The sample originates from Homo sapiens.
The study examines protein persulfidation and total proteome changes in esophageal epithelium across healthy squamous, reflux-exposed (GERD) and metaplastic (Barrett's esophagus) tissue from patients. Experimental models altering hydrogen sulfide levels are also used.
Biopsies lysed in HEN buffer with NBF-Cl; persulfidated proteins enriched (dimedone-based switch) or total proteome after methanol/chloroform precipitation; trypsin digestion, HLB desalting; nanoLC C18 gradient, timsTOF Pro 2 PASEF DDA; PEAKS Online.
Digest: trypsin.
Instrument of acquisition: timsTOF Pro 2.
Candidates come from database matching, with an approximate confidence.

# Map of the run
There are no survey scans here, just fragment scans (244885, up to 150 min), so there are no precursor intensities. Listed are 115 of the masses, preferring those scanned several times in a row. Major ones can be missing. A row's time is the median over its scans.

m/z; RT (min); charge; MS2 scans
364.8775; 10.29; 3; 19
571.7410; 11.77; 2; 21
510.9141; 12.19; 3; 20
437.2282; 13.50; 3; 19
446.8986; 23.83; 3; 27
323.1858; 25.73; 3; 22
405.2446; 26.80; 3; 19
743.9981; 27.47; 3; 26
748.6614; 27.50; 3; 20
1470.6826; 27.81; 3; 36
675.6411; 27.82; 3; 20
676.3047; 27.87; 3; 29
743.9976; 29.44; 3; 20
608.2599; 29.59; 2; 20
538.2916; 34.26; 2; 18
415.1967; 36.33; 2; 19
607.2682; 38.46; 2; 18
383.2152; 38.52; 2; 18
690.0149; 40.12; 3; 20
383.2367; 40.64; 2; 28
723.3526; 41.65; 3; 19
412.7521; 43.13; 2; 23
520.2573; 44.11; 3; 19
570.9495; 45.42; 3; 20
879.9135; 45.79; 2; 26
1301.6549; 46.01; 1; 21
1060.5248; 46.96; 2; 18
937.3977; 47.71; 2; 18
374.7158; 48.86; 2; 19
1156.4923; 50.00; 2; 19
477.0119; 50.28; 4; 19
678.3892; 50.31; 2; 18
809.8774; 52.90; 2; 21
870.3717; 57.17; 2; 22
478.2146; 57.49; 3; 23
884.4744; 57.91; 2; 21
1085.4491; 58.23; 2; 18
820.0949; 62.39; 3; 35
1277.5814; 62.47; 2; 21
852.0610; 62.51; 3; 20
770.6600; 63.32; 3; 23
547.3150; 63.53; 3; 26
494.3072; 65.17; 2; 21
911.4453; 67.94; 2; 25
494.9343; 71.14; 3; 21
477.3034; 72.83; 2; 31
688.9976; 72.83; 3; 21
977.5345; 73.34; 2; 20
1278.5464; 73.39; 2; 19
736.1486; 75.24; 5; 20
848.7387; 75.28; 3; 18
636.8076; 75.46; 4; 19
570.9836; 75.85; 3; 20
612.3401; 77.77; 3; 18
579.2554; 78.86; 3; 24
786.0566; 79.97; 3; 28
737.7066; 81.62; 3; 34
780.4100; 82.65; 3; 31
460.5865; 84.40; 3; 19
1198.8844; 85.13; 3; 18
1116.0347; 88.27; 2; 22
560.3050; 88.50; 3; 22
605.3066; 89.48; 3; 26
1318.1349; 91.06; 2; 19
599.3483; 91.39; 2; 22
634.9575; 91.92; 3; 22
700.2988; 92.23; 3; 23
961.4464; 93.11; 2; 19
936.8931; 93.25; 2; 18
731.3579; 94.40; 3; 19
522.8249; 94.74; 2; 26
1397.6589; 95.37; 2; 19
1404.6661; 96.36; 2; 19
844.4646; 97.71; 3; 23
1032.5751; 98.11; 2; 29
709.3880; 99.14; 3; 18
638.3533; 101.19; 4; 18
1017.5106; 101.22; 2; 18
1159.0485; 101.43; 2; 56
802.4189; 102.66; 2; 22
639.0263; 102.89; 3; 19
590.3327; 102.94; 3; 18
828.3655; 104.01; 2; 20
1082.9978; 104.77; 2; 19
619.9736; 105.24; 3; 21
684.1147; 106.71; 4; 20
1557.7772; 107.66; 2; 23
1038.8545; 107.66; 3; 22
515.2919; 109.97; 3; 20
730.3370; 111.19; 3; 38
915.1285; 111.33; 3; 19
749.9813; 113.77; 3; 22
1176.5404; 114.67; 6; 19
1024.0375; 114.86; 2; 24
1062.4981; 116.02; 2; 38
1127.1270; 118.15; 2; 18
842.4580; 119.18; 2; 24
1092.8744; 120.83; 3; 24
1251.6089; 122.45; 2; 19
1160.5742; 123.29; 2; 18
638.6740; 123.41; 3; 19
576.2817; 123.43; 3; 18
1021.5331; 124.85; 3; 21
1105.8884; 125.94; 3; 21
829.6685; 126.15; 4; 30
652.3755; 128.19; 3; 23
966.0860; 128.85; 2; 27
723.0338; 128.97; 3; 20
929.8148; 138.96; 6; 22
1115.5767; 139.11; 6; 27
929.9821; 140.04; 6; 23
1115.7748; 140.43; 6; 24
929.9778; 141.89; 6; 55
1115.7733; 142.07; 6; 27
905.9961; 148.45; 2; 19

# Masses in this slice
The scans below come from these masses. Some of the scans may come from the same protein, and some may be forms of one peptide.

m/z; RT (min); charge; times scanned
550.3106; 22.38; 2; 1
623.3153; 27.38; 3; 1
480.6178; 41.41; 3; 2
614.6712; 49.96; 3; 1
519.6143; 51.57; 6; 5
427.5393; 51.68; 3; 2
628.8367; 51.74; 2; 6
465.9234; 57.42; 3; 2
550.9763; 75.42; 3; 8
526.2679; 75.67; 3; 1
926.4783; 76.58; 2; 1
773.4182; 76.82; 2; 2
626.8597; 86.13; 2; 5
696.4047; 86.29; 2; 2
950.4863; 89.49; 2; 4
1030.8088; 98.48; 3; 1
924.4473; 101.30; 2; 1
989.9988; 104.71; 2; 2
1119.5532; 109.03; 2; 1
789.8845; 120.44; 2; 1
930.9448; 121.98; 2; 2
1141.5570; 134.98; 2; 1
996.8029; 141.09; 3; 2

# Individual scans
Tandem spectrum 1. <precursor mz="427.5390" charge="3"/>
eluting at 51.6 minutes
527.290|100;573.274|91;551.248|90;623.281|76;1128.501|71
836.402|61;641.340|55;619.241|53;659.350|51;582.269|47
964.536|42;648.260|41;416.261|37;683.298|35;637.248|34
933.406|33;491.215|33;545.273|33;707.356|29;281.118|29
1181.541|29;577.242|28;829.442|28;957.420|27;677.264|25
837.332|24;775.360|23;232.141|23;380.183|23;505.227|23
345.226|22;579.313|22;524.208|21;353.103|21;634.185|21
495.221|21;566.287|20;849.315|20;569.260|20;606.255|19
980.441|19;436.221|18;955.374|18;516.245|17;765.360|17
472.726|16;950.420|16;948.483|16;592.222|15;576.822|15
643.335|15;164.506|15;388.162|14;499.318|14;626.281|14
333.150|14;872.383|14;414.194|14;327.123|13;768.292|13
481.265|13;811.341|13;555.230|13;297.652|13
Best match: VNVDAVGGEALGR with an aluminium ion in place of three protons (+23.958 Da) (unlocalised) (90%)
From: Hemoglobin subunit delta (HBD, P02042) (or a close relative)
Fragment matches:
527.290|100 [unassigned];573.274|91 [unassigned];551.248|90 [y5-18];623.281|76 [unassigned];1128.501|71 [unassigned]
836.402|61 [unassigned];641.340|55 [unassigned];619.241|53 [unassigned];659.350|51 [unassigned];582.269|47 [y12-18^2+]
964.536|42 [unassigned];648.260|41 [unassigned];416.261|37 [y4];683.298|35 [y7];637.248|34 [unassigned]
933.406|33 [unassigned];491.215|33 [unassigned];545.273|33 [unassigned];707.356|29 [unassigned];281.118|29 [unassigned]
1181.541|29 [y12];577.242|28 [unassigned];829.442|28 [unassigned];957.420|27 [unassigned];677.264|25 [unassigned]
837.332|24 [unassigned];775.360|23 [unassigned];232.141|23 [y2];380.183|23 [unassigned];505.227|23 [unassigned]
345.226|22 [y3];579.313|22 [unassigned];524.208|21 [unassigned];353.103|21 [unassigned];634.185|21 [unassigned]
495.221|21 [unassigned];566.287|20 [unassigned];849.315|20 [unassigned];569.260|20 [y5];606.255|19 [unassigned]
980.441|19 [unassigned];436.221|18 [unassigned];955.374|18 [unassigned];516.245|17 [unassigned];765.360|17 [unassigned]
472.726|16 [unassigned];950.420|16 [y10-18];948.483|16 [unassigned];592.222|15 [unassigned];576.822|15 [unassigned]
643.335|15 [unassigned];164.506|15 [unassigned];388.162|14 [unassigned];499.318|14 [unassigned];626.281|14 [y6]
333.150|14 [y7-18^2+];872.383|14 [unassigned];414.194|14 [unassigned];327.123|13 [unassigned];768.292|13 [unassigned]
481.265|13 [unassigned];811.341|13 [unassigned];555.230|13 [unassigned];297.652|13 [unassigned]

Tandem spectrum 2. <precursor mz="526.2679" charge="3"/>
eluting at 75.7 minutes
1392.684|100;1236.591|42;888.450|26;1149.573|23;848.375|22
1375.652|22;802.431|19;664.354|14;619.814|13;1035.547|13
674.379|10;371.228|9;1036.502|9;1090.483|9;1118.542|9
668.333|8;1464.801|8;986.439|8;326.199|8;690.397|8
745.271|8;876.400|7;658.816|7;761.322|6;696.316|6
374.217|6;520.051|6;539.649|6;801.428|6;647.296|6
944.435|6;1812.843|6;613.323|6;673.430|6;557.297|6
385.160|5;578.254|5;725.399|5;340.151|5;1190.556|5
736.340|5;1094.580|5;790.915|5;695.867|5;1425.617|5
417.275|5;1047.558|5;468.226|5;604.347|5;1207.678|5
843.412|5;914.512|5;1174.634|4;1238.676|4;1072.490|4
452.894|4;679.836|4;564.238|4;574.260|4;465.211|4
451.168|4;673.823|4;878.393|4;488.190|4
Best match: ALGVSNFSHFQIEK (90%)
From: Aldo-keto reductase family 1 member B10 (AKR1B10, O60218)
Fragment matches:
1392.684|100 [y12];1236.591|42 [y10];888.450|26 [y7];1149.573|23 [y9];848.375|22 [unassigned]
1375.652|22 [y12-17];802.431|19 [unassigned];664.354|14 [y5];619.814|13 [unassigned];1035.547|13 [unassigned]
674.379|10 [unassigned];371.228|9 [y3-18];1036.502|9 [unassigned];1090.483|9 [unassigned];1118.542|9 [unassigned]
668.333|8 [y11^2+];1464.801|8 [unassigned];986.439|8 [unassigned];326.199|8 [unassigned];690.397|8 [unassigned]
745.271|8 [unassigned];876.400|7 [unassigned];658.816|7 [unassigned];761.322|6 [unassigned];696.316|6 [unassigned]
374.217|6 [unassigned];520.051|6 [unassigned];539.649|6 [unassigned];801.428|6 [y6];647.296|6 [unassigned]
944.435|6 [unassigned];1812.843|6 [unassigned];613.323|6 [unassigned];673.430|6 [unassigned];557.297|6 [unassigned]
385.160|5 [unassigned];578.254|5 [unassigned];725.399|5 [unassigned];340.151|5 [unassigned];1190.556|5 [unassigned]
736.340|5 [unassigned];1094.580|5 [unassigned];790.915|5 [unassigned];695.867|5 [unassigned];1425.617|5 [unassigned]
417.275|5 [unassigned];1047.558|5 [unassigned];468.226|5 [unassigned];604.347|5 [unassigned];1207.678|5 [unassigned]
843.412|5 [unassigned];914.512|5 [unassigned];1174.634|4 [unassigned];1238.676|4 [unassigned];1072.490|4 [unassigned]
452.894|4 [unassigned];679.836|4 [unassigned];564.238|4 [unassigned];574.260|4 [unassigned];465.211|4 [unassigned]
451.168|4 [unassigned];673.823|4 [unassigned];878.393|4 [unassigned];488.190|4 [unassigned]

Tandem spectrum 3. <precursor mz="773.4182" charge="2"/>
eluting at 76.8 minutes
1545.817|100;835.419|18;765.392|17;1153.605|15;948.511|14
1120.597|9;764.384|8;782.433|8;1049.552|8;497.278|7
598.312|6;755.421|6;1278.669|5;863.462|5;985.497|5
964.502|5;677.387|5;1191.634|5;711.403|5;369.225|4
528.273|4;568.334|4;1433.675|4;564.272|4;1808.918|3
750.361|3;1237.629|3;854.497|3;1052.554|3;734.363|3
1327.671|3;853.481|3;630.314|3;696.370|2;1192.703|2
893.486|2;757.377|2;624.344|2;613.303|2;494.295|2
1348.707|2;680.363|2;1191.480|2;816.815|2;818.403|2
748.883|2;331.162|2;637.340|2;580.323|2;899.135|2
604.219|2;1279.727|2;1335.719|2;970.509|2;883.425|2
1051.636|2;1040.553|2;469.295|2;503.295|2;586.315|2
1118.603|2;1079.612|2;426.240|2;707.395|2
Best match: PGLSAATLASLGGTSSR (99%)
From: Leucine-rich repeat flightless-interacting protein 1 (LRRFIP1, Q32MZ4)
Fragment matches:
1545.817|100 [prec];835.419|18 [y9];765.392|17 [unassigned];1153.605|15 [unassigned];948.511|14 [y10]
1120.597|9 [y12];764.384|8 [y8];782.433|8 [b9];1049.552|8 [y11];497.278|7 [b6]
598.312|6 [b7];755.421|6 [unassigned];1278.669|5 [y14];863.462|5 [unassigned];985.497|5 [unassigned]
964.502|5 [unassigned];677.387|5 [unassigned];1191.634|5 [y13];711.403|5 [b8];369.225|4 [unassigned]
528.273|4 [unassigned];568.334|4 [unassigned];1433.675|4 [unassigned];564.272|4 [y6];1808.918|3 [unassigned]
750.361|3 [unassigned];1237.629|3 [unassigned];854.497|3 [unassigned];1052.554|3 [unassigned];734.363|3 [unassigned]
1327.671|3 [unassigned];853.481|3 [unassigned];630.314|3 [unassigned];696.370|2 [y15^2+];1192.703|2 [unassigned]
893.486|2 [unassigned];757.377|2 [unassigned];624.344|2 [unassigned];613.303|2 [unassigned];494.295|2 [unassigned]
1348.707|2 [unassigned];680.363|2 [unassigned];1191.480|2 [unassigned];816.815|2 [unassigned];818.403|2 [y9-17]
748.883|2 [unassigned];331.162|2 [int SAAT];637.340|2 [unassigned];580.323|2 [unassigned];899.135|2 [unassigned]
604.219|2 [unassigned];1279.727|2 [unassigned];1335.719|2 [unassigned];970.509|2 [unassigned];883.425|2 [unassigned]
1051.636|2 [unassigned];1040.553|2 [unassigned];469.295|2 [unassigned];503.295|2 [unassigned];586.315|2 [unassigned]
1118.603|2 [unassigned];1079.612|2 [unassigned];426.240|2 [b5];707.395|2 [unassigned]

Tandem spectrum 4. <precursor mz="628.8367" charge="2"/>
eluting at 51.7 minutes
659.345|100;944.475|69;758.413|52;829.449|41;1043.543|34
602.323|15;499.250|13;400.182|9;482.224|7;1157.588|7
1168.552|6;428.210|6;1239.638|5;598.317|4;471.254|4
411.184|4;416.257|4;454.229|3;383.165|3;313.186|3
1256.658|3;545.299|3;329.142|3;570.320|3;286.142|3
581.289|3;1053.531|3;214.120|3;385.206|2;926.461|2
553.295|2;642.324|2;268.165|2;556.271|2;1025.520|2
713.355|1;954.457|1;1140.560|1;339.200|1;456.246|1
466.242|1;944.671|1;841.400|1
Best match: VNVDAVGGEALGR (99%)
From: Hemoglobin subunit delta (HBD, P02042) (or a close relative)
Fragment matches:
659.345|100 [y7];944.475|69 [y10];758.413|52 [y8];829.449|41 [y9];1043.543|34 [y11]
602.323|15 [y6];499.250|13 [b5];400.182|9 [int NVDA];482.224|7 [b5-17];1157.588|7 [y12]
1168.552|6 [unassigned];428.210|6 [b4];1239.638|5 [unassigned];598.317|4 [b6];471.254|4 [a5]
411.184|4 [b4-17];416.257|4 [y4];454.229|3 [unassigned];383.165|3 [unassigned];313.186|3 [b3]
1256.658|3 [prec];545.299|3 [y5];329.142|3 [int NVD];570.320|3 [a6];286.142|3 [unassigned]
581.289|3 [b6-17];1053.531|3 [unassigned];214.120|3 [b2];385.206|2 [int VDAV];926.461|2 [y10-18]
553.295|2 [unassigned];642.324|2 [y7-17];268.165|2 [unassigned];556.271|2 [unassigned];1025.520|2 [b11]
713.355|1 [unassigned];954.457|1 [unassigned];1140.560|1 [y12-17];339.200|1 [unassigned];456.246|1 [unassigned]
466.242|1 [unassigned];944.671|1 [unassigned];841.400|1 [b9]

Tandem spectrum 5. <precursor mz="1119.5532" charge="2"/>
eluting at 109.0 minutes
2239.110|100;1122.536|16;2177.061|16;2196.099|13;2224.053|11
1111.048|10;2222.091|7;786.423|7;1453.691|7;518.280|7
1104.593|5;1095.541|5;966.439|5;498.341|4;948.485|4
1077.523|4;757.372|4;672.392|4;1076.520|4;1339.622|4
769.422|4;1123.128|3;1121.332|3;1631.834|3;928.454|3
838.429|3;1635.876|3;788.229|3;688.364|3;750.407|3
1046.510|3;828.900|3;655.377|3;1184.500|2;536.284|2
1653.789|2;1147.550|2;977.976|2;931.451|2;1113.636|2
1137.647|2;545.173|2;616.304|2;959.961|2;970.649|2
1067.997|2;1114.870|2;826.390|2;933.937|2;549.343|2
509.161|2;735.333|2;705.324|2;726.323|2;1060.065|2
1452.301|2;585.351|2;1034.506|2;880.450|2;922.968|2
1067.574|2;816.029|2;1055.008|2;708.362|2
Best match: IVASTLSNPELFEEW(kyn)TGNVK (35%)
From: Aspartate aminotransferase, cytoplasmic (GOT1, P17174), if the peptide is right
Fragment matches:
2239.110|100 [unassigned];1122.536|16 [unassigned];2177.061|16 [unassigned];2196.099|13 [unassigned];2224.053|11 [unassigned]
1111.048|10 [prec-17^2+];2222.091|7 [unassigned];786.423|7 [b8];1453.691|7 [unassigned];518.280|7 [y5]
1104.593|5 [unassigned];1095.541|5 [unassigned];966.439|5 [y8];498.341|4 [unassigned];948.485|4 [unassigned]
1077.523|4 [unassigned];757.372|4 [unassigned];672.392|4 [b7];1076.520|4 [unassigned];1339.622|4 [unassigned]
769.422|4 [b8-17];1123.128|3 [unassigned];1121.332|3 [unassigned];1631.834|3 [unassigned];928.454|3 [unassigned]
838.429|3 [unassigned];1635.876|3 [unassigned];788.229|3 [unassigned];688.364|3 [unassigned];750.407|3 [unassigned]
1046.510|3 [unassigned];828.900|3 [unassigned];655.377|3 [unassigned];1184.500|2 [unassigned];536.284|2 [unassigned]
1653.789|2 [y14];1147.550|2 [unassigned];977.976|2 [y17^2+];931.451|2 [unassigned];1113.636|2 [unassigned]
1137.647|2 [unassigned];545.173|2 [unassigned];616.304|2 [unassigned];959.961|2 [unassigned];970.649|2 [unassigned]
1067.997|2 [unassigned];1114.870|2 [unassigned];826.390|2 [unassigned];933.937|2 [unassigned];549.343|2 [unassigned]
509.161|2 [unassigned];735.333|2 [unassigned];705.324|2 [unassigned];726.323|2 [unassigned];1060.065|2 [unassigned]
1452.301|2 [unassigned];585.351|2 [b6];1034.506|2 [unassigned];880.450|2 [unassigned];922.968|2 [unassigned]
1067.574|2 [unassigned];816.029|2 [unassigned];1055.008|2 [unassigned];708.362|2 [y6]

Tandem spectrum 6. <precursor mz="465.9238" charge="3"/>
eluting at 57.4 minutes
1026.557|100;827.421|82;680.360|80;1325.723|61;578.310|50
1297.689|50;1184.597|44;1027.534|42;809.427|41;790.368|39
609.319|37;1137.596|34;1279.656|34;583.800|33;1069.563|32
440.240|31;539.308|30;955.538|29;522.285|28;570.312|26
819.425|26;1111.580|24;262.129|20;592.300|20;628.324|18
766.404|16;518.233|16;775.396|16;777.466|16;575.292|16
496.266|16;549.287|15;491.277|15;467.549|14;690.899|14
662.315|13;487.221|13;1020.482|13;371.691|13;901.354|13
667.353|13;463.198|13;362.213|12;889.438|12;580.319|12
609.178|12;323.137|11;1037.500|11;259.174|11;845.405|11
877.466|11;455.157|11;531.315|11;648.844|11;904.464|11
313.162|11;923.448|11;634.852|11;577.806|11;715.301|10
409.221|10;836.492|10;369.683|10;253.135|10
Best match: VLNNKFASFIDK (99%)
From: Keratin, type II cytoskeletal 73 (KRT73, Q86Y46) (or a close relative), a common contaminant
Fragment matches:
1026.557|100 [unassigned];827.421|82 [y7];680.360|80 [y6];1325.723|61 [unassigned];578.310|50 [unassigned]
1297.689|50 [unassigned];1184.597|44 [unassigned];1027.534|42 [unassigned];809.427|41 [y7-18];790.368|39 [unassigned]
609.319|37 [y5];1137.596|34 [unassigned];1279.656|34 [y11-17];583.800|33 [y10-17^2+];1069.563|32 [y9]
440.240|31 [unassigned];539.308|30 [unassigned];955.538|29 [y8];522.285|28 [y4];570.312|26 [unassigned]
819.425|26 [unassigned];1111.580|24 [unassigned];262.129|20 [unassigned];592.300|20 [y10^2+];628.324|18 [unassigned]
766.404|16 [unassigned];518.233|16 [unassigned];775.396|16 [unassigned];777.466|16 [unassigned];575.292|16 [unassigned]
496.266|16 [unassigned];549.287|15 [unassigned];491.277|15 [unassigned];467.549|14 [unassigned];690.899|14 [unassigned]
662.315|13 [unassigned];487.221|13 [unassigned];1020.482|13 [unassigned];371.691|13 [unassigned];901.354|13 [unassigned]
667.353|13 [unassigned];463.198|13 [unassigned];362.213|12 [unassigned];889.438|12 [unassigned];580.319|12 [unassigned]
609.178|12 [unassigned];323.137|11 [unassigned];1037.500|11 [unassigned];259.174|11 [unassigned];845.405|11 [unassigned]
877.466|11 [unassigned];455.157|11 [unassigned];531.315|11 [unassigned];648.844|11 [y11^2+];904.464|11 [unassigned]
313.162|11 [unassigned];923.448|11 [unassigned];634.852|11 [unassigned];577.806|11 [unassigned];715.301|10 [unassigned]
409.221|10 [unassigned];836.492|10 [unassigned];369.683|10 [unassigned];253.135|10 [y4-17^2+]

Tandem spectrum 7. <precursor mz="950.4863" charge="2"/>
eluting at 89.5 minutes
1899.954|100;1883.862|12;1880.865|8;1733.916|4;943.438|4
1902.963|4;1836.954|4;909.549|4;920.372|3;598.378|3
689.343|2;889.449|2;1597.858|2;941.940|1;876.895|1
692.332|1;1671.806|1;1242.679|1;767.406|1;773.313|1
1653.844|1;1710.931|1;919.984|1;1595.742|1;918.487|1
Best match: (ac)-M(ox)NPEKDFAPLTPNIVR (90%)
From: Protein VAC14 homolog (VAC14, Q08AM6)
Fragment matches:
1899.954|100 [prec];1883.862|12 [unassigned];1880.865|8 [unassigned];1733.916|4 [unassigned];943.438|4 [unassigned]
1902.963|4 [unassigned];1836.954|4 [unassigned];909.549|4 [y8];920.372|3 [b7];598.378|3 [y5]
689.343|2 [unassigned];889.449|2 [unassigned];1597.858|2 [unassigned];941.940|1 [unassigned];876.895|1 [unassigned]
692.332|1 [unassigned];1671.806|1 [unassigned];1242.679|1 [y11];767.406|1 [unassigned];773.313|1 [b6]
1653.844|1 [unassigned];1710.931|1 [y15];919.984|1 [unassigned];1595.742|1 [unassigned];918.487|1 [prec-64^2+]

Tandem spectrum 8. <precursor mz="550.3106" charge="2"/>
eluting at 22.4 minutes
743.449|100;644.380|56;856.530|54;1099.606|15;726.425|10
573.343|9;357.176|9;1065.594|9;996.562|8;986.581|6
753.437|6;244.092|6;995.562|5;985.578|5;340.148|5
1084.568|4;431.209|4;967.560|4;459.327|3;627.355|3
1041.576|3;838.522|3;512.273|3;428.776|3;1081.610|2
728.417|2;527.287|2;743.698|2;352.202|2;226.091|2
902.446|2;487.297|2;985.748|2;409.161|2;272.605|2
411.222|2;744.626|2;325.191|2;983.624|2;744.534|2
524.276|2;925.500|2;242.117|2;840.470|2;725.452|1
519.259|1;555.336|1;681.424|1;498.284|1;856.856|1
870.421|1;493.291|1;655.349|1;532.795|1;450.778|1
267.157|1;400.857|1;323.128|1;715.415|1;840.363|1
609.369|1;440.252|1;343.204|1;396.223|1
Best match: NEIVANVGKR (99%)
From: Leucine-rich repeat flightless-interacting protein 1 (LRRFIP1, Q32MZ4)
Fragment matches:
743.449|100 [y7];644.380|56 [y6];856.530|54 [y8];1099.606|15 [unassigned];726.425|10 [y7-17]
573.343|9 [y5];357.176|9 [b3];1065.594|9 [unassigned];996.562|8 [unassigned];986.581|6 [unassigned]
753.437|6 [unassigned];244.092|6 [b2];995.562|5 [unassigned];985.578|5 [y9];340.148|5 [b3-17]
1084.568|4 [unassigned];431.209|4 [unassigned];967.560|4 [y9-18];459.327|3 [unassigned];627.355|3 [y6-17]
1041.576|3 [unassigned];838.522|3 [unassigned];512.273|3 [unassigned];428.776|3 [y8^2+];1081.610|2 [unassigned]
728.417|2 [unassigned];527.287|2 [b5];743.698|2 [unassigned];352.202|2 [unassigned];226.091|2 [unassigned]
902.446|2 [unassigned];487.297|2 [unassigned];985.748|2 [unassigned];409.161|2 [unassigned];272.605|2 [unassigned]
411.222|2 [unassigned];744.626|2 [unassigned];325.191|2 [unassigned];983.624|2 [unassigned];744.534|2 [unassigned]
524.276|2 [unassigned];925.500|2 [b9];242.117|2 [unassigned];840.470|2 [unassigned];725.452|1 [unassigned]
519.259|1 [unassigned];555.336|1 [unassigned];681.424|1 [unassigned];498.284|1 [unassigned];856.856|1 [unassigned]
870.421|1 [unassigned];493.291|1 [y9^2+];655.349|1 [unassigned];532.795|1 [unassigned];450.778|1 [unassigned]
267.157|1 [unassigned];400.857|1 [unassigned];323.128|1 [unassigned];715.415|1 [unassigned];840.363|1 [unassigned]
609.369|1 [unassigned];440.252|1 [unassigned];343.204|1 [y3-17];396.223|1 [unassigned]

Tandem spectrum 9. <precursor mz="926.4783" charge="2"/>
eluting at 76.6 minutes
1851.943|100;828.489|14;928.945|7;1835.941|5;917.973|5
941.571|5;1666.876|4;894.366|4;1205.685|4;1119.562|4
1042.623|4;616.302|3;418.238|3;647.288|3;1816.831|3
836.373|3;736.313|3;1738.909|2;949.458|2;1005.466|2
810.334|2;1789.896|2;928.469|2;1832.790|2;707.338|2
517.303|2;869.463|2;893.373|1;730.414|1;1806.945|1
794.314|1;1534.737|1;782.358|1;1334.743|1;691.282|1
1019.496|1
Best match: NAGFQEYTIPITVKDR (99%)
From: Desmocollin-3 (DSC3, Q14574), a common contaminant
Fragment matches:
1851.943|100 [prec];828.489|14 [y7];928.945|7 [unassigned];1835.941|5 [unassigned];917.973|5 [prec-17^2+]
941.571|5 [y8];1666.876|4 [y14];894.366|4 [b8-17];1205.685|4 [y10];1119.562|4 [unassigned]
1042.623|4 [y9];616.302|3 [unassigned];418.238|3 [y3];647.288|3 [b6];1816.831|3 [unassigned]
836.373|3 [unassigned];736.313|3 [unassigned];1738.909|2 [unassigned];949.458|2 [unassigned];1005.466|2 [unassigned]
810.334|2 [b7];1789.896|2 [unassigned];928.469|2 [unassigned];1832.790|2 [unassigned];707.338|2 [unassigned]
517.303|2 [y4];869.463|2 [y15^2+];893.373|1 [b8-18];730.414|1 [unassigned];1806.945|1 [unassigned]
794.314|1 [unassigned];1534.737|1 [unassigned];782.358|1 [unassigned];1334.743|1 [y11];691.282|1 [unassigned]
1019.496|1 [unassigned]

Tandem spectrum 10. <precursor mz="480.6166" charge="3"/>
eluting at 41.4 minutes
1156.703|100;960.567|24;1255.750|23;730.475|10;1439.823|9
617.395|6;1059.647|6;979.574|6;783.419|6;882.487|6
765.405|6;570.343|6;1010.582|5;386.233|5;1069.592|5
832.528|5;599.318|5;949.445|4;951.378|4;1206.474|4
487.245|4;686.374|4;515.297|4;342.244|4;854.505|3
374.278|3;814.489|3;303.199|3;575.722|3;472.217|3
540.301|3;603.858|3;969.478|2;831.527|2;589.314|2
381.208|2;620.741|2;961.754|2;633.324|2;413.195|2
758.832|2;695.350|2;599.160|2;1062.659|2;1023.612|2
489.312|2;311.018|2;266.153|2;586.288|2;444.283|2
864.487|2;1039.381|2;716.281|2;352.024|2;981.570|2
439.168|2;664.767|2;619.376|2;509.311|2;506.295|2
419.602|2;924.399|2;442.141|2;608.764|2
Best match: SPVPVETLKDVKK (99%)
From: Leucine-rich repeat flightless-interacting protein 1 (LRRFIP1, Q32MZ4)
Fragment matches:
1156.703|100 [y10];960.567|24 [y8];1255.750|23 [y11];730.475|10 [y6];1439.823|9 [unassigned]
617.395|6 [y5];1059.647|6 [y9];979.574|6 [unassigned];783.419|6 [unassigned];882.487|6 [unassigned]
765.405|6 [unassigned];570.343|6 [y10-17^2+];1010.582|5 [unassigned];386.233|5 [y10^3+];1069.592|5 [unassigned]
832.528|5 [unassigned];599.318|5 [unassigned];949.445|4 [unassigned];951.378|4 [unassigned];1206.474|4 [unassigned]
487.245|4 [unassigned];686.374|4 [unassigned];515.297|4 [unassigned];342.244|4 [unassigned];854.505|3 [unassigned]
374.278|3 [y3];814.489|3 [y7-17];303.199|3 [unassigned];575.722|3 [unassigned];472.217|3 [unassigned]
540.301|3 [int PVETL];603.858|3 [unassigned];969.478|2 [unassigned];831.527|2 [y7];589.314|2 [unassigned]
381.208|2 [b4];620.741|2 [unassigned];961.754|2 [unassigned];633.324|2 [unassigned];413.195|2 [unassigned]
758.832|2 [unassigned];695.350|2 [unassigned];599.160|2 [unassigned];1062.659|2 [unassigned];1023.612|2 [unassigned]
489.312|2 [y4];311.018|2 [unassigned];266.153|2 [b3-18];586.288|2 [unassigned];444.283|2 [unassigned]
864.487|2 [unassigned];1039.381|2 [unassigned];716.281|2 [unassigned];352.024|2 [unassigned];981.570|2 [unassigned]
439.168|2 [unassigned];664.767|2 [unassigned];619.376|2 [y11-18^2+];509.311|2 [unassigned];506.295|2 [unassigned]
419.602|2 [unassigned];924.399|2 [unassigned];442.141|2 [unassigned];608.764|2 [unassigned]

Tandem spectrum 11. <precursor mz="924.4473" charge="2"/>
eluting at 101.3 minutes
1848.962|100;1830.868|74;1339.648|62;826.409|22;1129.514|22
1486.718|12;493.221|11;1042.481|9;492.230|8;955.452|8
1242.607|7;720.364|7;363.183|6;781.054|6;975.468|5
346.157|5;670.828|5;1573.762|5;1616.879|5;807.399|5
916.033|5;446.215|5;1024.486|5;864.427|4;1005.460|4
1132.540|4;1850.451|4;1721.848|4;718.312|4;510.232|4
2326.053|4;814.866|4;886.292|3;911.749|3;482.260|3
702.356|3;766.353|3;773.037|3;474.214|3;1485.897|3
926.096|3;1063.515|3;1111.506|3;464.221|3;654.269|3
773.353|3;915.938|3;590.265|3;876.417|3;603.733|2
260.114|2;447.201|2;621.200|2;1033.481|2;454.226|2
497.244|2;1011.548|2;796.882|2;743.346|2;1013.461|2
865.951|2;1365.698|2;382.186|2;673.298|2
Best match: (pyro)-QRNTNTDSIKTPFSQK (90%)
From: Neurite extension and migration factor (NEXMIF, Q5QGS0)
Fragment matches:
1848.962|100 [unassigned];1830.868|74 [unassigned];1339.648|62 [b12];826.409|22 [unassigned];1129.514|22 [unassigned]
1486.718|12 [b13];493.221|11 [unassigned];1042.481|9 [unassigned];492.230|8 [unassigned];955.452|8 [unassigned]
1242.607|7 [b11];720.364|7 [unassigned];363.183|6 [unassigned];781.054|6 [unassigned];975.468|5 [unassigned]
346.157|5 [unassigned];670.828|5 [unassigned];1573.762|5 [b14];1616.879|5 [unassigned];807.399|5 [unassigned]
916.033|5 [unassigned];446.215|5 [unassigned];1024.486|5 [unassigned];864.427|4 [unassigned];1005.460|4 [unassigned]
1132.540|4 [unassigned];1850.451|4 [unassigned];1721.848|4 [unassigned];718.312|4 [unassigned];510.232|4 [unassigned]
2326.053|4 [unassigned];814.866|4 [unassigned];886.292|3 [unassigned];911.749|3 [unassigned];482.260|3 [unassigned]
702.356|3 [unassigned];766.353|3 [unassigned];773.037|3 [unassigned];474.214|3 [unassigned];1485.897|3 [unassigned]
926.096|3 [unassigned];1063.515|3 [unassigned];1111.506|3 [unassigned];464.221|3 [unassigned];654.269|3 [unassigned]
773.353|3 [unassigned];915.938|3 [prec-17^2+];590.265|3 [unassigned];876.417|3 [unassigned];603.733|2 [unassigned]
260.114|2 [unassigned];447.201|2 [unassigned];621.200|2 [unassigned];1033.481|2 [unassigned];454.226|2 [unassigned]
497.244|2 [unassigned];1011.548|2 [unassigned];796.882|2 [unassigned];743.346|2 [unassigned];1013.461|2 [b9]
865.951|2 [unassigned];1365.698|2 [y12];382.186|2 [b3];673.298|2 [unassigned]

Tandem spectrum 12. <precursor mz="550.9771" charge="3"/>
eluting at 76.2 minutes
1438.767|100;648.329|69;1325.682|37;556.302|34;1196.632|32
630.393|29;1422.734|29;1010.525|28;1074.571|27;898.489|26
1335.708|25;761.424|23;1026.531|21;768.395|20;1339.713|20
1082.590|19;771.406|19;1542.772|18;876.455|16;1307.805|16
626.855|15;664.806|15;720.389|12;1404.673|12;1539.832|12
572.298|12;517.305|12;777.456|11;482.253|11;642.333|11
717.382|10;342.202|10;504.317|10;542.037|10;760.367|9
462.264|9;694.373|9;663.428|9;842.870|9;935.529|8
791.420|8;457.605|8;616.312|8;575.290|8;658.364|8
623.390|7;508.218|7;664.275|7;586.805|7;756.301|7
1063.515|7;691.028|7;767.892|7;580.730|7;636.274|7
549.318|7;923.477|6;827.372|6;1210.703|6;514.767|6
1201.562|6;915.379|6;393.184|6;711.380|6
Relative to scan 6, this peptide measures about 255.16 Da heavier. Shifted by that mass: scan 6's y4 to 777.456 (y6 here), y6 to 935.529 (y8 here), y7 to 1082.590 (y9 here).
Best match: VLNNKFASFIDKVR (98%)
From: Keratin, type II cytoskeletal 73 (KRT73, Q86Y46) (or a close relative), a common contaminant
Fragment matches:
1438.767|100 [y12];648.329|69 [unassigned];1325.682|37 [unassigned];556.302|34 [unassigned];1196.632|32 [unassigned]
630.393|29 [y5];1422.734|29 [unassigned];1010.525|28 [unassigned];1074.571|27 [unassigned];898.489|26 [unassigned]
1335.708|25 [unassigned];761.424|23 [unassigned];1026.531|21 [unassigned];768.395|20 [unassigned];1339.713|20 [unassigned]
1082.590|19 [y9];771.406|19 [unassigned];1542.772|18 [unassigned];876.455|16 [unassigned];1307.805|16 [unassigned]
626.855|15 [unassigned];664.806|15 [unassigned];720.389|12 [unassigned];1404.673|12 [unassigned];1539.832|12 [unassigned]
572.298|12 [unassigned];517.305|12 [y4];777.456|11 [y6];482.253|11 [unassigned];642.333|11 [unassigned]
717.382|10 [unassigned];342.202|10 [unassigned];504.317|10 [unassigned];542.037|10 [unassigned];760.367|9 [unassigned]
462.264|9 [unassigned];694.373|9 [unassigned];663.428|9 [unassigned];842.870|9 [unassigned];935.529|8 [y8]
791.420|8 [unassigned];457.605|8 [unassigned];616.312|8 [unassigned];575.290|8 [unassigned];658.364|8 [unassigned]
623.390|7 [unassigned];508.218|7 [unassigned];664.275|7 [unassigned];586.805|7 [unassigned];756.301|7 [unassigned]
1063.515|7 [unassigned];691.028|7 [unassigned];767.892|7 [unassigned];580.730|7 [unassigned];636.274|7 [unassigned]
549.318|7 [unassigned];923.477|6 [unassigned];827.372|6 [unassigned];1210.703|6 [unassigned];514.767|6 [unassigned]
1201.562|6 [unassigned];915.379|6 [unassigned];393.184|6 [unassigned];711.380|6 [y12-17^2+]

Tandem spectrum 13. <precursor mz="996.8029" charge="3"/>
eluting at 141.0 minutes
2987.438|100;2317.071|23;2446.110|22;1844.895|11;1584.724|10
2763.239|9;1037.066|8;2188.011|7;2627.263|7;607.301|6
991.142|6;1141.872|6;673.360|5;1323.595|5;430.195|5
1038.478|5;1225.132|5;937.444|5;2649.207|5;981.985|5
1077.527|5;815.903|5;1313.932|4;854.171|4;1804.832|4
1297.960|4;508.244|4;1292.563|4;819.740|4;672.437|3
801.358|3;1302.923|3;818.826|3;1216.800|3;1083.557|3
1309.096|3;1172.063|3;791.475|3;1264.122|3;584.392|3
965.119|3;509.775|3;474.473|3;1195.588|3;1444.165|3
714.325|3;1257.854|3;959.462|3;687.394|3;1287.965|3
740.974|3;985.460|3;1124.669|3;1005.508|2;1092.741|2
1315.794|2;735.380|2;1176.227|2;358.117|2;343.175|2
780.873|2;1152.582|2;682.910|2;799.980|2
Best match: NLDSLEEDLDFLRDQFTTTEVNM(ox)AR (90%)
From: Prefoldin subunit 3 (VBP1, P61758)
Fragment matches:
2987.438|100 [unassigned];2317.071|23 [y19];2446.110|22 [y20];1844.895|11 [y15];1584.724|10 [y13]
2763.239|9 [unassigned];1037.066|8 [unassigned];2188.011|7 [y18];2627.263|7 [unassigned];607.301|6 [unassigned]
991.142|6 [prec-17^3+];1141.872|6 [unassigned];673.360|5 [unassigned];1323.595|5 [y22^2+];430.195|5 [b4]
1038.478|5 [y9];1225.132|5 [unassigned];937.444|5 [y8];2649.207|5 [unassigned];981.985|5 [unassigned]
1077.527|5 [unassigned];815.903|5 [unassigned];1313.932|4 [unassigned];854.171|4 [unassigned];1804.832|4 [unassigned]
1297.960|4 [unassigned];508.244|4 [unassigned];1292.563|4 [unassigned];819.740|4 [unassigned];672.437|3 [unassigned]
801.358|3 [b7];1302.923|3 [unassigned];818.826|3 [unassigned];1216.800|3 [unassigned];1083.557|3 [unassigned]
1309.096|3 [unassigned];1172.063|3 [unassigned];791.475|3 [unassigned];1264.122|3 [unassigned];584.392|3 [unassigned]
965.119|3 [unassigned];509.775|3 [unassigned];474.473|3 [unassigned];1195.588|3 [unassigned];1444.165|3 [unassigned]
714.325|3 [unassigned];1257.854|3 [unassigned];959.462|3 [unassigned];687.394|3 [unassigned];1287.965|3 [unassigned]
740.974|3 [unassigned];985.460|3 [unassigned];1124.669|3 [unassigned];1005.508|2 [unassigned];1092.741|2 [unassigned]
1315.794|2 [unassigned];735.380|2 [unassigned];1176.227|2 [unassigned];358.117|2 [unassigned];343.175|2 [unassigned]
780.873|2 [b13^2+];1152.582|2 [unassigned];682.910|2 [unassigned];799.980|2 [unassigned]

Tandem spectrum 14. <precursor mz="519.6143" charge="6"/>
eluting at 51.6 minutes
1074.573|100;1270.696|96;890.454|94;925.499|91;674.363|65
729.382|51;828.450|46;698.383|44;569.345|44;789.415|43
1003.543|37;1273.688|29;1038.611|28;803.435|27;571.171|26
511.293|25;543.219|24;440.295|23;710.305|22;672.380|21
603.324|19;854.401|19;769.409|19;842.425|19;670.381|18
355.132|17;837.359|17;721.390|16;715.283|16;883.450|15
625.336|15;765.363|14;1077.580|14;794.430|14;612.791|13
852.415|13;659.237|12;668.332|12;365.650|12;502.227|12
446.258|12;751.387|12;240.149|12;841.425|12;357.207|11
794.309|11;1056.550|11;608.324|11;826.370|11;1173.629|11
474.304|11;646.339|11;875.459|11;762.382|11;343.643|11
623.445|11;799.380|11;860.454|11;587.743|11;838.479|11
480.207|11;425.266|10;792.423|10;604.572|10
Best match: no reliable match

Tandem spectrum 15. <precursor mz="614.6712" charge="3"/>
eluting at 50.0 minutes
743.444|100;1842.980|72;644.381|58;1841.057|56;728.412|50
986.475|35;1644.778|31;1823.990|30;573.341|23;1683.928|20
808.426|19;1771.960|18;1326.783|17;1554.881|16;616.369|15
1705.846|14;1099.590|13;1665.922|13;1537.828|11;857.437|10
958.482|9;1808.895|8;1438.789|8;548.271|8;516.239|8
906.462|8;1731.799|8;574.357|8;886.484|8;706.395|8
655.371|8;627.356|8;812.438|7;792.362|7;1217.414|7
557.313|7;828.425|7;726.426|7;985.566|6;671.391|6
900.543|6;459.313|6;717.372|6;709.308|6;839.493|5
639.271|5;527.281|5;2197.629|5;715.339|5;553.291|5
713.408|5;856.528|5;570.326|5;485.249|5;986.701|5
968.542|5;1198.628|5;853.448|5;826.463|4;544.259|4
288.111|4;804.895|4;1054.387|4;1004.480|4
Compared with scan 8, the neutral mass is about 742.39 Da heavier. Recurring here: that scan's y5, y6, y7, y8 and y9. Moved by the same mass: scan 8's b2 to 986.475 (b9 here).
Best match: ASEVEVKNEIVANVGKR (99%)
From: Leucine-rich repeat flightless-interacting protein 1 (LRRFIP1, Q32MZ4)
Fragment matches:
743.444|100 [y7];1842.980|72 [unassigned];644.381|58 [y6];1841.057|56 [unassigned];728.412|50 [y13^2+]
986.475|35 [b9];1644.778|31 [unassigned];1823.990|30 [unassigned];573.341|23 [y5];1683.928|20 [y15]
808.426|19 [unassigned];1771.960|18 [unassigned];1326.783|17 [y12];1554.881|16 [y14];616.369|15 [unassigned]
1705.846|14 [unassigned];1099.590|13 [unassigned];1665.922|13 [y15-18];1537.828|11 [unassigned];857.437|10 [b8]
958.482|9 [a9];1808.895|8 [unassigned];1438.789|8 [y13-17];548.271|8 [unassigned];516.239|8 [b5]
906.462|8 [unassigned];1731.799|8 [unassigned];574.357|8 [unassigned];886.484|8 [unassigned];706.395|8 [unassigned]
655.371|8 [y12-17^2+];627.356|8 [y6-17];812.438|7 [unassigned];792.362|7 [unassigned];1217.414|7 [unassigned]
557.313|7 [unassigned];828.425|7 [unassigned];726.426|7 [y7-17];985.566|6 [y9];671.391|6 [unassigned]
900.543|6 [unassigned];459.313|6 [unassigned];717.372|6 [unassigned];709.308|6 [unassigned];839.493|5 [y8-17]
639.271|5 [unassigned];527.281|5 [unassigned];2197.629|5 [unassigned];715.339|5 [unassigned];553.291|5 [unassigned]
713.408|5 [unassigned];856.528|5 [y8];570.326|5 [unassigned];485.249|5 [unassigned];986.701|5 [unassigned]
968.542|5 [y9-17];1198.628|5 [b11];853.448|5 [unassigned];826.463|4 [unassigned];544.259|4 [unassigned]
288.111|4 [unassigned];804.895|4 [unassigned];1054.387|4 [unassigned];1004.480|4 [unassigned]

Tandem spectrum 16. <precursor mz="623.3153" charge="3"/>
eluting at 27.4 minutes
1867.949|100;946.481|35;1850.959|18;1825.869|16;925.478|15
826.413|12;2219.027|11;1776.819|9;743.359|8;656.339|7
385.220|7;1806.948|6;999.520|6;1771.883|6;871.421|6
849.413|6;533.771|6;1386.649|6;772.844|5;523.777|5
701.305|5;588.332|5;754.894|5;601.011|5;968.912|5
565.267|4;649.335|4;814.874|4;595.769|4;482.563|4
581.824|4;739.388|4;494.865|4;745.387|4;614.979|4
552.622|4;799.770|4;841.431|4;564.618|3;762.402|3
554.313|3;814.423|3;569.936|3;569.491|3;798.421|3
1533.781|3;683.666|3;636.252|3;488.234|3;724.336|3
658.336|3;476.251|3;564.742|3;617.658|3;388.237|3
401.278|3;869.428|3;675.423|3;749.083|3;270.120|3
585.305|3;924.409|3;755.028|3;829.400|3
Best match: unassigned

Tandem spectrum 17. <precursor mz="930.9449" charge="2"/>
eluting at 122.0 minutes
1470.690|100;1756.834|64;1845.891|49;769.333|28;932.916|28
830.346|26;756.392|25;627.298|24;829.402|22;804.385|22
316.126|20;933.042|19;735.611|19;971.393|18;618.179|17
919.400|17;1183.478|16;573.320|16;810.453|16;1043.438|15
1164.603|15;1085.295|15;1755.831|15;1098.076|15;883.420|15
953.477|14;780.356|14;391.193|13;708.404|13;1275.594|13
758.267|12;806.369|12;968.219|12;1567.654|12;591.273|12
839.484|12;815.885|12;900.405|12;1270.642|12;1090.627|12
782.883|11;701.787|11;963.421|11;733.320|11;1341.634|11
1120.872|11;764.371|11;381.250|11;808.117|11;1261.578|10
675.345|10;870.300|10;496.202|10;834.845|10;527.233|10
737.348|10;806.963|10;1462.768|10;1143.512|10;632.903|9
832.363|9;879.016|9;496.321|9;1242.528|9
Best match: VDEDEEALKQLAEWVS (90%)
From: Charged multivesicular body protein 4a (CHMP4A, Q9BY43)
Fragment matches:
1470.690|100 [b13];1756.834|64 [unassigned];1845.891|49 [unassigned];769.333|28 [unassigned];932.916|28 [unassigned]
830.346|26 [unassigned];756.392|25 [unassigned];627.298|24 [b11-17^2+];829.402|22 [unassigned];804.385|22 [unassigned]
316.126|20 [unassigned];933.042|19 [unassigned];735.611|19 [unassigned];971.393|18 [unassigned];618.179|17 [unassigned]
919.400|17 [unassigned];1183.478|16 [unassigned];573.320|16 [unassigned];810.453|16 [unassigned];1043.438|15 [unassigned]
1164.603|15 [unassigned];1085.295|15 [unassigned];1755.831|15 [b15];1098.076|15 [unassigned];883.420|15 [unassigned]
953.477|14 [unassigned];780.356|14 [unassigned];391.193|13 [y3];708.404|13 [unassigned];1275.594|13 [unassigned]
758.267|12 [unassigned];806.369|12 [unassigned];968.219|12 [unassigned];1567.654|12 [unassigned];591.273|12 [y5]
839.484|12 [unassigned];815.885|12 [unassigned];900.405|12 [unassigned];1270.642|12 [unassigned];1090.627|12 [unassigned]
782.883|11 [unassigned];701.787|11 [unassigned];963.421|11 [unassigned];733.320|11 [unassigned];1341.634|11 [b12]
1120.872|11 [unassigned];764.371|11 [unassigned];381.250|11 [unassigned];808.117|11 [unassigned];1261.578|10 [unassigned]
675.345|10 [unassigned];870.300|10 [unassigned];496.202|10 [unassigned];834.845|10 [unassigned];527.233|10 [unassigned]
737.348|10 [unassigned];806.963|10 [unassigned];1462.768|10 [unassigned];1143.512|10 [unassigned];632.903|9 [unassigned]
832.363|9 [unassigned];879.016|9 [unassigned];496.321|9 [unassigned];1242.528|9 [unassigned]

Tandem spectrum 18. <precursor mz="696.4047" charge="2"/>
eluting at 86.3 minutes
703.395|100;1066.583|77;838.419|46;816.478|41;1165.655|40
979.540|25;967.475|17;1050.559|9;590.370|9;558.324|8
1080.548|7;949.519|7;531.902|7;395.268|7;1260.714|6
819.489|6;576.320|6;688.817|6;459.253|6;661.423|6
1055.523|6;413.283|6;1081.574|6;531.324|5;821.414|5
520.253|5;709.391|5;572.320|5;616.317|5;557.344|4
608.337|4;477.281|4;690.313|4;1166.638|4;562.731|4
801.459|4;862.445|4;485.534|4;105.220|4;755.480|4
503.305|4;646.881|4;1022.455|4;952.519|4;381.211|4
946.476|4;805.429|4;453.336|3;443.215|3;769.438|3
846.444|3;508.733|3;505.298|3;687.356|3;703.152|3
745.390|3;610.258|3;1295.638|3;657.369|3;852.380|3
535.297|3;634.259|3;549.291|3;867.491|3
Best match: LLVSYLPTTVSAK (99%)
From: Calcium-activated chloride channel regulator 2 (CLCA2, Q9UQC9)
Fragment matches:
703.395|100 [y7];1066.583|77 [y10];838.419|46 [unassigned];816.478|41 [y8];1165.655|40 [y11]
979.540|25 [y9];967.475|17 [unassigned];1050.559|9 [unassigned];590.370|9 [unassigned];558.324|8 [b5-18]
1080.548|7 [unassigned];949.519|7 [unassigned];531.902|7 [unassigned];395.268|7 [b4-18];1260.714|6 [y12-18]
819.489|6 [unassigned];576.320|6 [unassigned];688.817|6 [unassigned];459.253|6 [unassigned];661.423|6 [unassigned]
1055.523|6 [unassigned];413.283|6 [b4];1081.574|6 [unassigned];531.324|5 [unassigned];821.414|5 [unassigned]
520.253|5 [unassigned];709.391|5 [unassigned];572.320|5 [unassigned];616.317|5 [unassigned];557.344|4 [unassigned]
608.337|4 [unassigned];477.281|4 [unassigned];690.313|4 [unassigned];1166.638|4 [unassigned];562.731|4 [unassigned]
801.459|4 [unassigned];862.445|4 [unassigned];485.534|4 [unassigned];105.220|4 [unassigned];755.480|4 [unassigned]
503.305|4 [unassigned];646.881|4 [unassigned];1022.455|4 [unassigned];952.519|4 [unassigned];381.211|4 [unassigned]
946.476|4 [unassigned];805.429|4 [unassigned];453.336|3 [unassigned];443.215|3 [unassigned];769.438|3 [unassigned]
846.444|3 [unassigned];508.733|3 [unassigned];505.298|3 [y5];687.356|3 [unassigned];703.152|3 [unassigned]
745.390|3 [unassigned];610.258|3 [unassigned];1295.638|3 [unassigned];657.369|3 [unassigned];852.380|3 [unassigned]
535.297|3 [unassigned];634.259|3 [unassigned];549.291|3 [unassigned];867.491|3 [unassigned]

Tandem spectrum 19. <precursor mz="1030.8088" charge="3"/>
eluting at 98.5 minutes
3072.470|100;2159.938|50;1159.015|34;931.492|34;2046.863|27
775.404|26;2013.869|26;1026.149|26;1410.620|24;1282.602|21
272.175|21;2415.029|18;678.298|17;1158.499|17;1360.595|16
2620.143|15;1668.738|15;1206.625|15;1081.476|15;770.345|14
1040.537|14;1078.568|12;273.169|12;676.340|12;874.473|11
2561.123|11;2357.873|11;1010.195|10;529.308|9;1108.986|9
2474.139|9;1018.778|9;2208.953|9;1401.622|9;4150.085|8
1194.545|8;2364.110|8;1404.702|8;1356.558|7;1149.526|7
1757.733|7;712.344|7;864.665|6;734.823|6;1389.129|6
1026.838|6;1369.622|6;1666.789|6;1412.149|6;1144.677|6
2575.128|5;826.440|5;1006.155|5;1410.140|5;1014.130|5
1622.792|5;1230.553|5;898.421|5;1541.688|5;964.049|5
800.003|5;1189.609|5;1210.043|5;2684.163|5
Best match: M(ox)LSELKDEYDDLAESEQFGVVM(ox)GTVPR (99%)
From: Protein diaphanous homolog 1 (DIAPH1, O60610)
Fragment matches:
3072.470|100 [unassigned];2159.938|50 [b18];1159.015|34 [unassigned];931.492|34 [y9];2046.863|27 [unassigned]
775.404|26 [y7];2013.869|26 [unassigned];1026.149|26 [unassigned];1410.620|24 [unassigned];1282.602|21 [unassigned]
272.175|21 [y2];2415.029|18 [unassigned];678.298|17 [b11^2+];1158.499|17 [b20^2+];1360.595|16 [b24^2+]
2620.143|15 [unassigned];1668.738|15 [b14];1206.625|15 [y11];1081.476|15 [unassigned];770.345|14 [b13^2+]
1040.537|14 [unassigned];1078.568|12 [y10];273.169|12 [unassigned];676.340|12 [y6];874.473|11 [y8]
2561.123|11 [unassigned];2357.873|11 [unassigned];1010.195|10 [unassigned];529.308|9 [y5];1108.986|9 [b19^2+]
2474.139|9 [unassigned];1018.778|9 [unassigned];2208.953|9 [unassigned];1401.622|9 [b25-17^2+];4150.085|8 [unassigned]
1194.545|8 [unassigned];2364.110|8 [unassigned];1404.702|8 [y13-18];1356.558|7 [unassigned];1149.526|7 [b20-18^2+]
1757.733|7 [unassigned];712.344|7 [unassigned];864.665|6 [unassigned];734.823|6 [b12^2+];1389.129|6 [unassigned]
1026.838|6 [unassigned];1369.622|6 [unassigned];1666.789|6 [unassigned];1412.149|6 [unassigned];1144.677|6 [unassigned]
2575.128|5 [unassigned];826.440|5 [unassigned];1006.155|5 [unassigned];1410.140|5 [b25^2+];1014.130|5 [unassigned]
1622.792|5 [y15];1230.553|5 [unassigned];898.421|5 [unassigned];1541.688|5 [unassigned];964.049|5 [unassigned]
800.003|5 [unassigned];1189.609|5 [y11-17];1210.043|5 [unassigned];2684.163|5 [unassigned]

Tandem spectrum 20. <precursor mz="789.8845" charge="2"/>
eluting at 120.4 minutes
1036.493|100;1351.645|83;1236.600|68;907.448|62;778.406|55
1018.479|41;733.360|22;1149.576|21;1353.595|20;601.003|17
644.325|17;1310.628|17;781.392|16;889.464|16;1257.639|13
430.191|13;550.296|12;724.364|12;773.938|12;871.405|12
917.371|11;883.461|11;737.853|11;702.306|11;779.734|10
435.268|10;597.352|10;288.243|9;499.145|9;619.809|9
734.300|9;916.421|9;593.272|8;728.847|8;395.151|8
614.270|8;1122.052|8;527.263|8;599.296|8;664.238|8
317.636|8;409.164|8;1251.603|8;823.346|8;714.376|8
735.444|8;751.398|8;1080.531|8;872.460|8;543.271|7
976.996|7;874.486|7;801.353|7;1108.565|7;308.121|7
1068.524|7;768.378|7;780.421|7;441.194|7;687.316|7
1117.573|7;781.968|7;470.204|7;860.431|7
Relative to scan 13, this peptide measures about 1409.63 Da lighter. The peaks in common include that scan's b4 and b7. Moved by the same mass: scan 13's y15 to 435.268 (y3 here), y19 to 907.448 (y7 here), y20 to 1036.493 (y8 here).
Best match: NLDSLEEDLDFLR (99%)
From: Prefoldin subunit 3 (VBP1, P61758)
Fragment matches:
1036.493|100 [y8];1351.645|83 [y11];1236.600|68 [y10];907.448|62 [y7];778.406|55 [y6]
1018.479|41 [y8-18];733.360|22 [unassigned];1149.576|21 [y9];1353.595|20 [unassigned];601.003|17 [unassigned]
644.325|17 [unassigned];1310.628|17 [unassigned];781.392|16 [unassigned];889.464|16 [unassigned];1257.639|13 [unassigned]
430.191|13 [b4];550.296|12 [y4];724.364|12 [unassigned];773.938|12 [unassigned];871.405|12 [unassigned]
917.371|11 [unassigned];883.461|11 [unassigned];737.853|11 [unassigned];702.306|11 [unassigned];779.734|10 [unassigned]
435.268|10 [y3];597.352|10 [unassigned];288.243|9 [unassigned];499.145|9 [unassigned];619.809|9 [unassigned]
734.300|9 [unassigned];916.421|9 [unassigned];593.272|8 [unassigned];728.847|8 [unassigned];395.151|8 [unassigned]
614.270|8 [unassigned];1122.052|8 [unassigned];527.263|8 [unassigned];599.296|8 [unassigned];664.238|8 [unassigned]
317.636|8 [unassigned];409.164|8 [unassigned];1251.603|8 [unassigned];823.346|8 [unassigned];714.376|8 [unassigned]
735.444|8 [unassigned];751.398|8 [unassigned];1080.531|8 [unassigned];872.460|8 [unassigned];543.271|7 [b5]
976.996|7 [unassigned];874.486|7 [unassigned];801.353|7 [b7];1108.565|7 [unassigned];308.121|7 [unassigned]
1068.524|7 [unassigned];768.378|7 [unassigned];780.421|7 [unassigned];441.194|7 [unassigned];687.316|7 [unassigned]
1117.573|7 [unassigned];781.968|7 [unassigned];470.204|7 [unassigned];860.431|7 [unassigned]

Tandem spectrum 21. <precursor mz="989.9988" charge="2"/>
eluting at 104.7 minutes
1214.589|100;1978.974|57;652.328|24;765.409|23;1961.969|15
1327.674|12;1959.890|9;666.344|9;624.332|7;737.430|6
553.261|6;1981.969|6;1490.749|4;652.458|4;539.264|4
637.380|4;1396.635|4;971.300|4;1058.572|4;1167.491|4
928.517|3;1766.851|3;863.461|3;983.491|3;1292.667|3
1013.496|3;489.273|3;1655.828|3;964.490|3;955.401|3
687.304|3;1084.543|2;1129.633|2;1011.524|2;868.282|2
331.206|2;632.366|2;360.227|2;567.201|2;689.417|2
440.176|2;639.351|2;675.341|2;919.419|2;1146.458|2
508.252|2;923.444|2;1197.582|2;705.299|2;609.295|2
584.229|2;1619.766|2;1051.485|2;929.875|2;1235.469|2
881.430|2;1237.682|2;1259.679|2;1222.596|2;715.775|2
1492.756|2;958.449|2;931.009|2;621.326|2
Best match: VLFEYIPQNEDELELK (90%)
From: CD2-associated protein (CD2AP, Q9Y5K6)
Fragment matches:
1214.589|100 [y10];1978.974|57 [unassigned];652.328|24 [b5];765.409|23 [b6];1961.969|15 [unassigned]
1327.674|12 [y11];1959.890|9 [unassigned];666.344|9 [unassigned];624.332|7 [unassigned];737.430|6 [unassigned]
553.261|6 [int LFEY];1981.969|6 [unassigned];1490.749|4 [y12];652.458|4 [unassigned];539.264|4 [unassigned]
637.380|4 [unassigned];1396.635|4 [unassigned];971.300|4 [unassigned];1058.572|4 [unassigned];1167.491|4 [unassigned]
928.517|3 [unassigned];1766.851|3 [y14];863.461|3 [unassigned];983.491|3 [unassigned];1292.667|3 [unassigned]
1013.496|3 [unassigned];489.273|3 [b4];1655.828|3 [unassigned];964.490|3 [unassigned];955.401|3 [unassigned]
687.304|3 [unassigned];1084.543|2 [unassigned];1129.633|2 [unassigned];1011.524|2 [unassigned];868.282|2 [unassigned]
331.206|2 [unassigned];632.366|2 [unassigned];360.227|2 [b3];567.201|2 [unassigned];689.417|2 [unassigned]
440.176|2 [unassigned];639.351|2 [unassigned];675.341|2 [unassigned];919.419|2 [unassigned];1146.458|2 [unassigned]
508.252|2 [unassigned];923.444|2 [unassigned];1197.582|2 [y10-17];705.299|2 [unassigned];609.295|2 [unassigned]
584.229|2 [int PQNED];1619.766|2 [y13];1051.485|2 [unassigned];929.875|2 [unassigned];1235.469|2 [unassigned]
881.430|2 [unassigned];1237.682|2 [unassigned];1259.679|2 [unassigned];1222.596|2 [unassigned];715.775|2 [unassigned]
1492.756|2 [unassigned];958.449|2 [unassigned];931.009|2 [unassigned];621.326|2 [unassigned]

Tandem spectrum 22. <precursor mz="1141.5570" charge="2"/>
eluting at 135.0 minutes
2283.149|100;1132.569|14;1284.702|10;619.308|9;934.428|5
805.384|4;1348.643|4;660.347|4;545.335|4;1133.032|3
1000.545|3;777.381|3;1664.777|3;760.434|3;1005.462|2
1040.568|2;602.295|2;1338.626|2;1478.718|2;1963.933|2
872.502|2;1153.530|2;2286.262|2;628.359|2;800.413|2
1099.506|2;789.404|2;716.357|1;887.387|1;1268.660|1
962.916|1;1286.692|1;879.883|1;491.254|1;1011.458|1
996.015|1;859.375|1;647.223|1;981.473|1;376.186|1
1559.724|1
Best match: ATFLDAWEAM(ox)EELVDEGLVK (90%)
From: Aldo-keto reductase family 1 member B10 (AKR1B10, O60218)
Fragment matches:
2283.149|100 [unassigned];1132.569|14 [unassigned];1284.702|10 [unassigned];619.308|9 [b6];934.428|5 [b8]
805.384|4 [b7];1348.643|4 [y12];660.347|4 [y6];545.335|4 [y5];1133.032|3 [prec-17^2+]
1000.545|3 [unassigned];777.381|3 [unassigned];1664.777|3 [unassigned];760.434|3 [unassigned];1005.462|2 [b9]
1040.568|2 [unassigned];602.295|2 [unassigned];1338.626|2 [unassigned];1478.718|2 [unassigned];1963.933|2 [unassigned]
872.502|2 [y8];1153.530|2 [unassigned];2286.262|2 [unassigned];628.359|2 [unassigned];800.413|2 [unassigned]
1099.506|2 [unassigned];789.404|2 [unassigned];716.357|1 [unassigned];887.387|1 [unassigned];1268.660|1 [unassigned]
962.916|1 [unassigned];1286.692|1 [unassigned];879.883|1 [unassigned];491.254|1 [unassigned];1011.458|1 [unassigned]
996.015|1 [unassigned];859.375|1 [unassigned];647.223|1 [unassigned];981.473|1 [unassigned];376.186|1 [unassigned]
1559.724|1 [unassigned]

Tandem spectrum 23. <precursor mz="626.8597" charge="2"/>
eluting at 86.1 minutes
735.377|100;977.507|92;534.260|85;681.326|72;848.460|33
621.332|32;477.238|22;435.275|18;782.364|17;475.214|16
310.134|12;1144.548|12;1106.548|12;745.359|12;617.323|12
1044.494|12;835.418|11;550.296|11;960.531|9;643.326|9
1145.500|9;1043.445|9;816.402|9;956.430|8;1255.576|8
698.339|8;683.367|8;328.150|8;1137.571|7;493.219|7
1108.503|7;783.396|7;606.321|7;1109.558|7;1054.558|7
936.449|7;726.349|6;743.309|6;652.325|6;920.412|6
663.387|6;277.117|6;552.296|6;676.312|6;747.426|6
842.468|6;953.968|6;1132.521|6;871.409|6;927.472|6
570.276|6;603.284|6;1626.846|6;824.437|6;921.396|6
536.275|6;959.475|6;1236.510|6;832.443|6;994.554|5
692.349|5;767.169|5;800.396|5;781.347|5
Best match: none found
Part of the spectrum fits: FEELNADLFR, charge 2, m/z 627.31; its peaks: b2 277.117, y3 435.275, y4 550.296, y5 621.332, y6 735.377, y7 848.460, y8 977.507, y9 1106.548

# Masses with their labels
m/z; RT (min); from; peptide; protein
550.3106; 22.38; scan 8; NEIVANVGKR; LRRFIP1
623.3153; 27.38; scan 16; unlabelled; -
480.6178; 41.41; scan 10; SPVPVETLKDVKK; LRRFIP1
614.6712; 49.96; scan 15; ASEVEVKNEIVANVGKR; LRRFIP1
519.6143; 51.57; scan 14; unlabelled; -
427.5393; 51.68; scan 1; VNVDAVGGEALGR, carrying an aluminium ion in place of three protons (+23.958 Da) at an undetermined site; HBD (or a close relative)
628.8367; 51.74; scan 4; VNVDAVGGEALGR; HBD (or a close relative)
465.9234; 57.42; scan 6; VLNNKFASFIDK; KRT73 (or a close relative), a contaminant
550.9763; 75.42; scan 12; VLNNKFASFIDKVR; KRT73 (or a close relative), a contaminant
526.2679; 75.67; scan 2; ALGVSNFSHFQIEK; AKR1B10
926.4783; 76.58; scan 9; NAGFQEYTIPITVKDR; DSC3, a contaminant
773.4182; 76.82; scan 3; PGLSAATLASLGGTSSR; LRRFIP1
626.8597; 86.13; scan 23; unlabelled; -
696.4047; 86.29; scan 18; LLVSYLPTTVSAK; CLCA2
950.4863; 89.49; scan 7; (ac)-M(ox)NPEKDFAPLTPNIVR; VAC14
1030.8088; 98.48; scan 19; M(ox)LSELKDEYDDLAESEQFGVVM(ox)GTVPR; DIAPH1
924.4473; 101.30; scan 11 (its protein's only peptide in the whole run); (pyro)-QRNTNTDSIKTPFSQK; NEXMIF (rests on one peptide)
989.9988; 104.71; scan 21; VLFEYIPQNEDELELK; CD2AP
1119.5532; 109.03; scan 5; IVASTLSNPELFEEW(kyn)TGNVK (only a guess); GOT1, if the peptide is right
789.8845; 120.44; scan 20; NLDSLEEDLDFLR; VBP1
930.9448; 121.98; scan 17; VDEDEEALKQLAEWVS; CHMP4A
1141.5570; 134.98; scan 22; ATFLDAWEAM(ox)EELVDEGLVK; AKR1B10
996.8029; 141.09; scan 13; NLDSLEEDLDFLRDQFTTTEVNM(ox)AR; VBP1

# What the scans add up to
- Scans 2 and 22: 2 peptides of Aldo-keto reductase family 1 member B10 (AKR1B10, O60218). These scans cover residues 136-169 of its 316 residues.
- Scans 3, 8, 10 and 15: 4 peptides of Leucine-rich repeat flightless-interacting protein 1 (LRRFIP1, Q32MZ4). These scans cover residues 101-117, 299-315 and 581-593 of its 808 residues.
- Scans 6 and 12: 2 peptides of Keratin, type II cytoskeletal 73 (KRT73, Q86Y46), a common contaminant. These scans cover residues 138-151 of its 540 residues. Each could also come from a close relative.
- Scans 13 and 20: 2 peptides of Prefoldin subunit 3 (VBP1, P61758). These scans cover residues 154-178 of its 197 residues.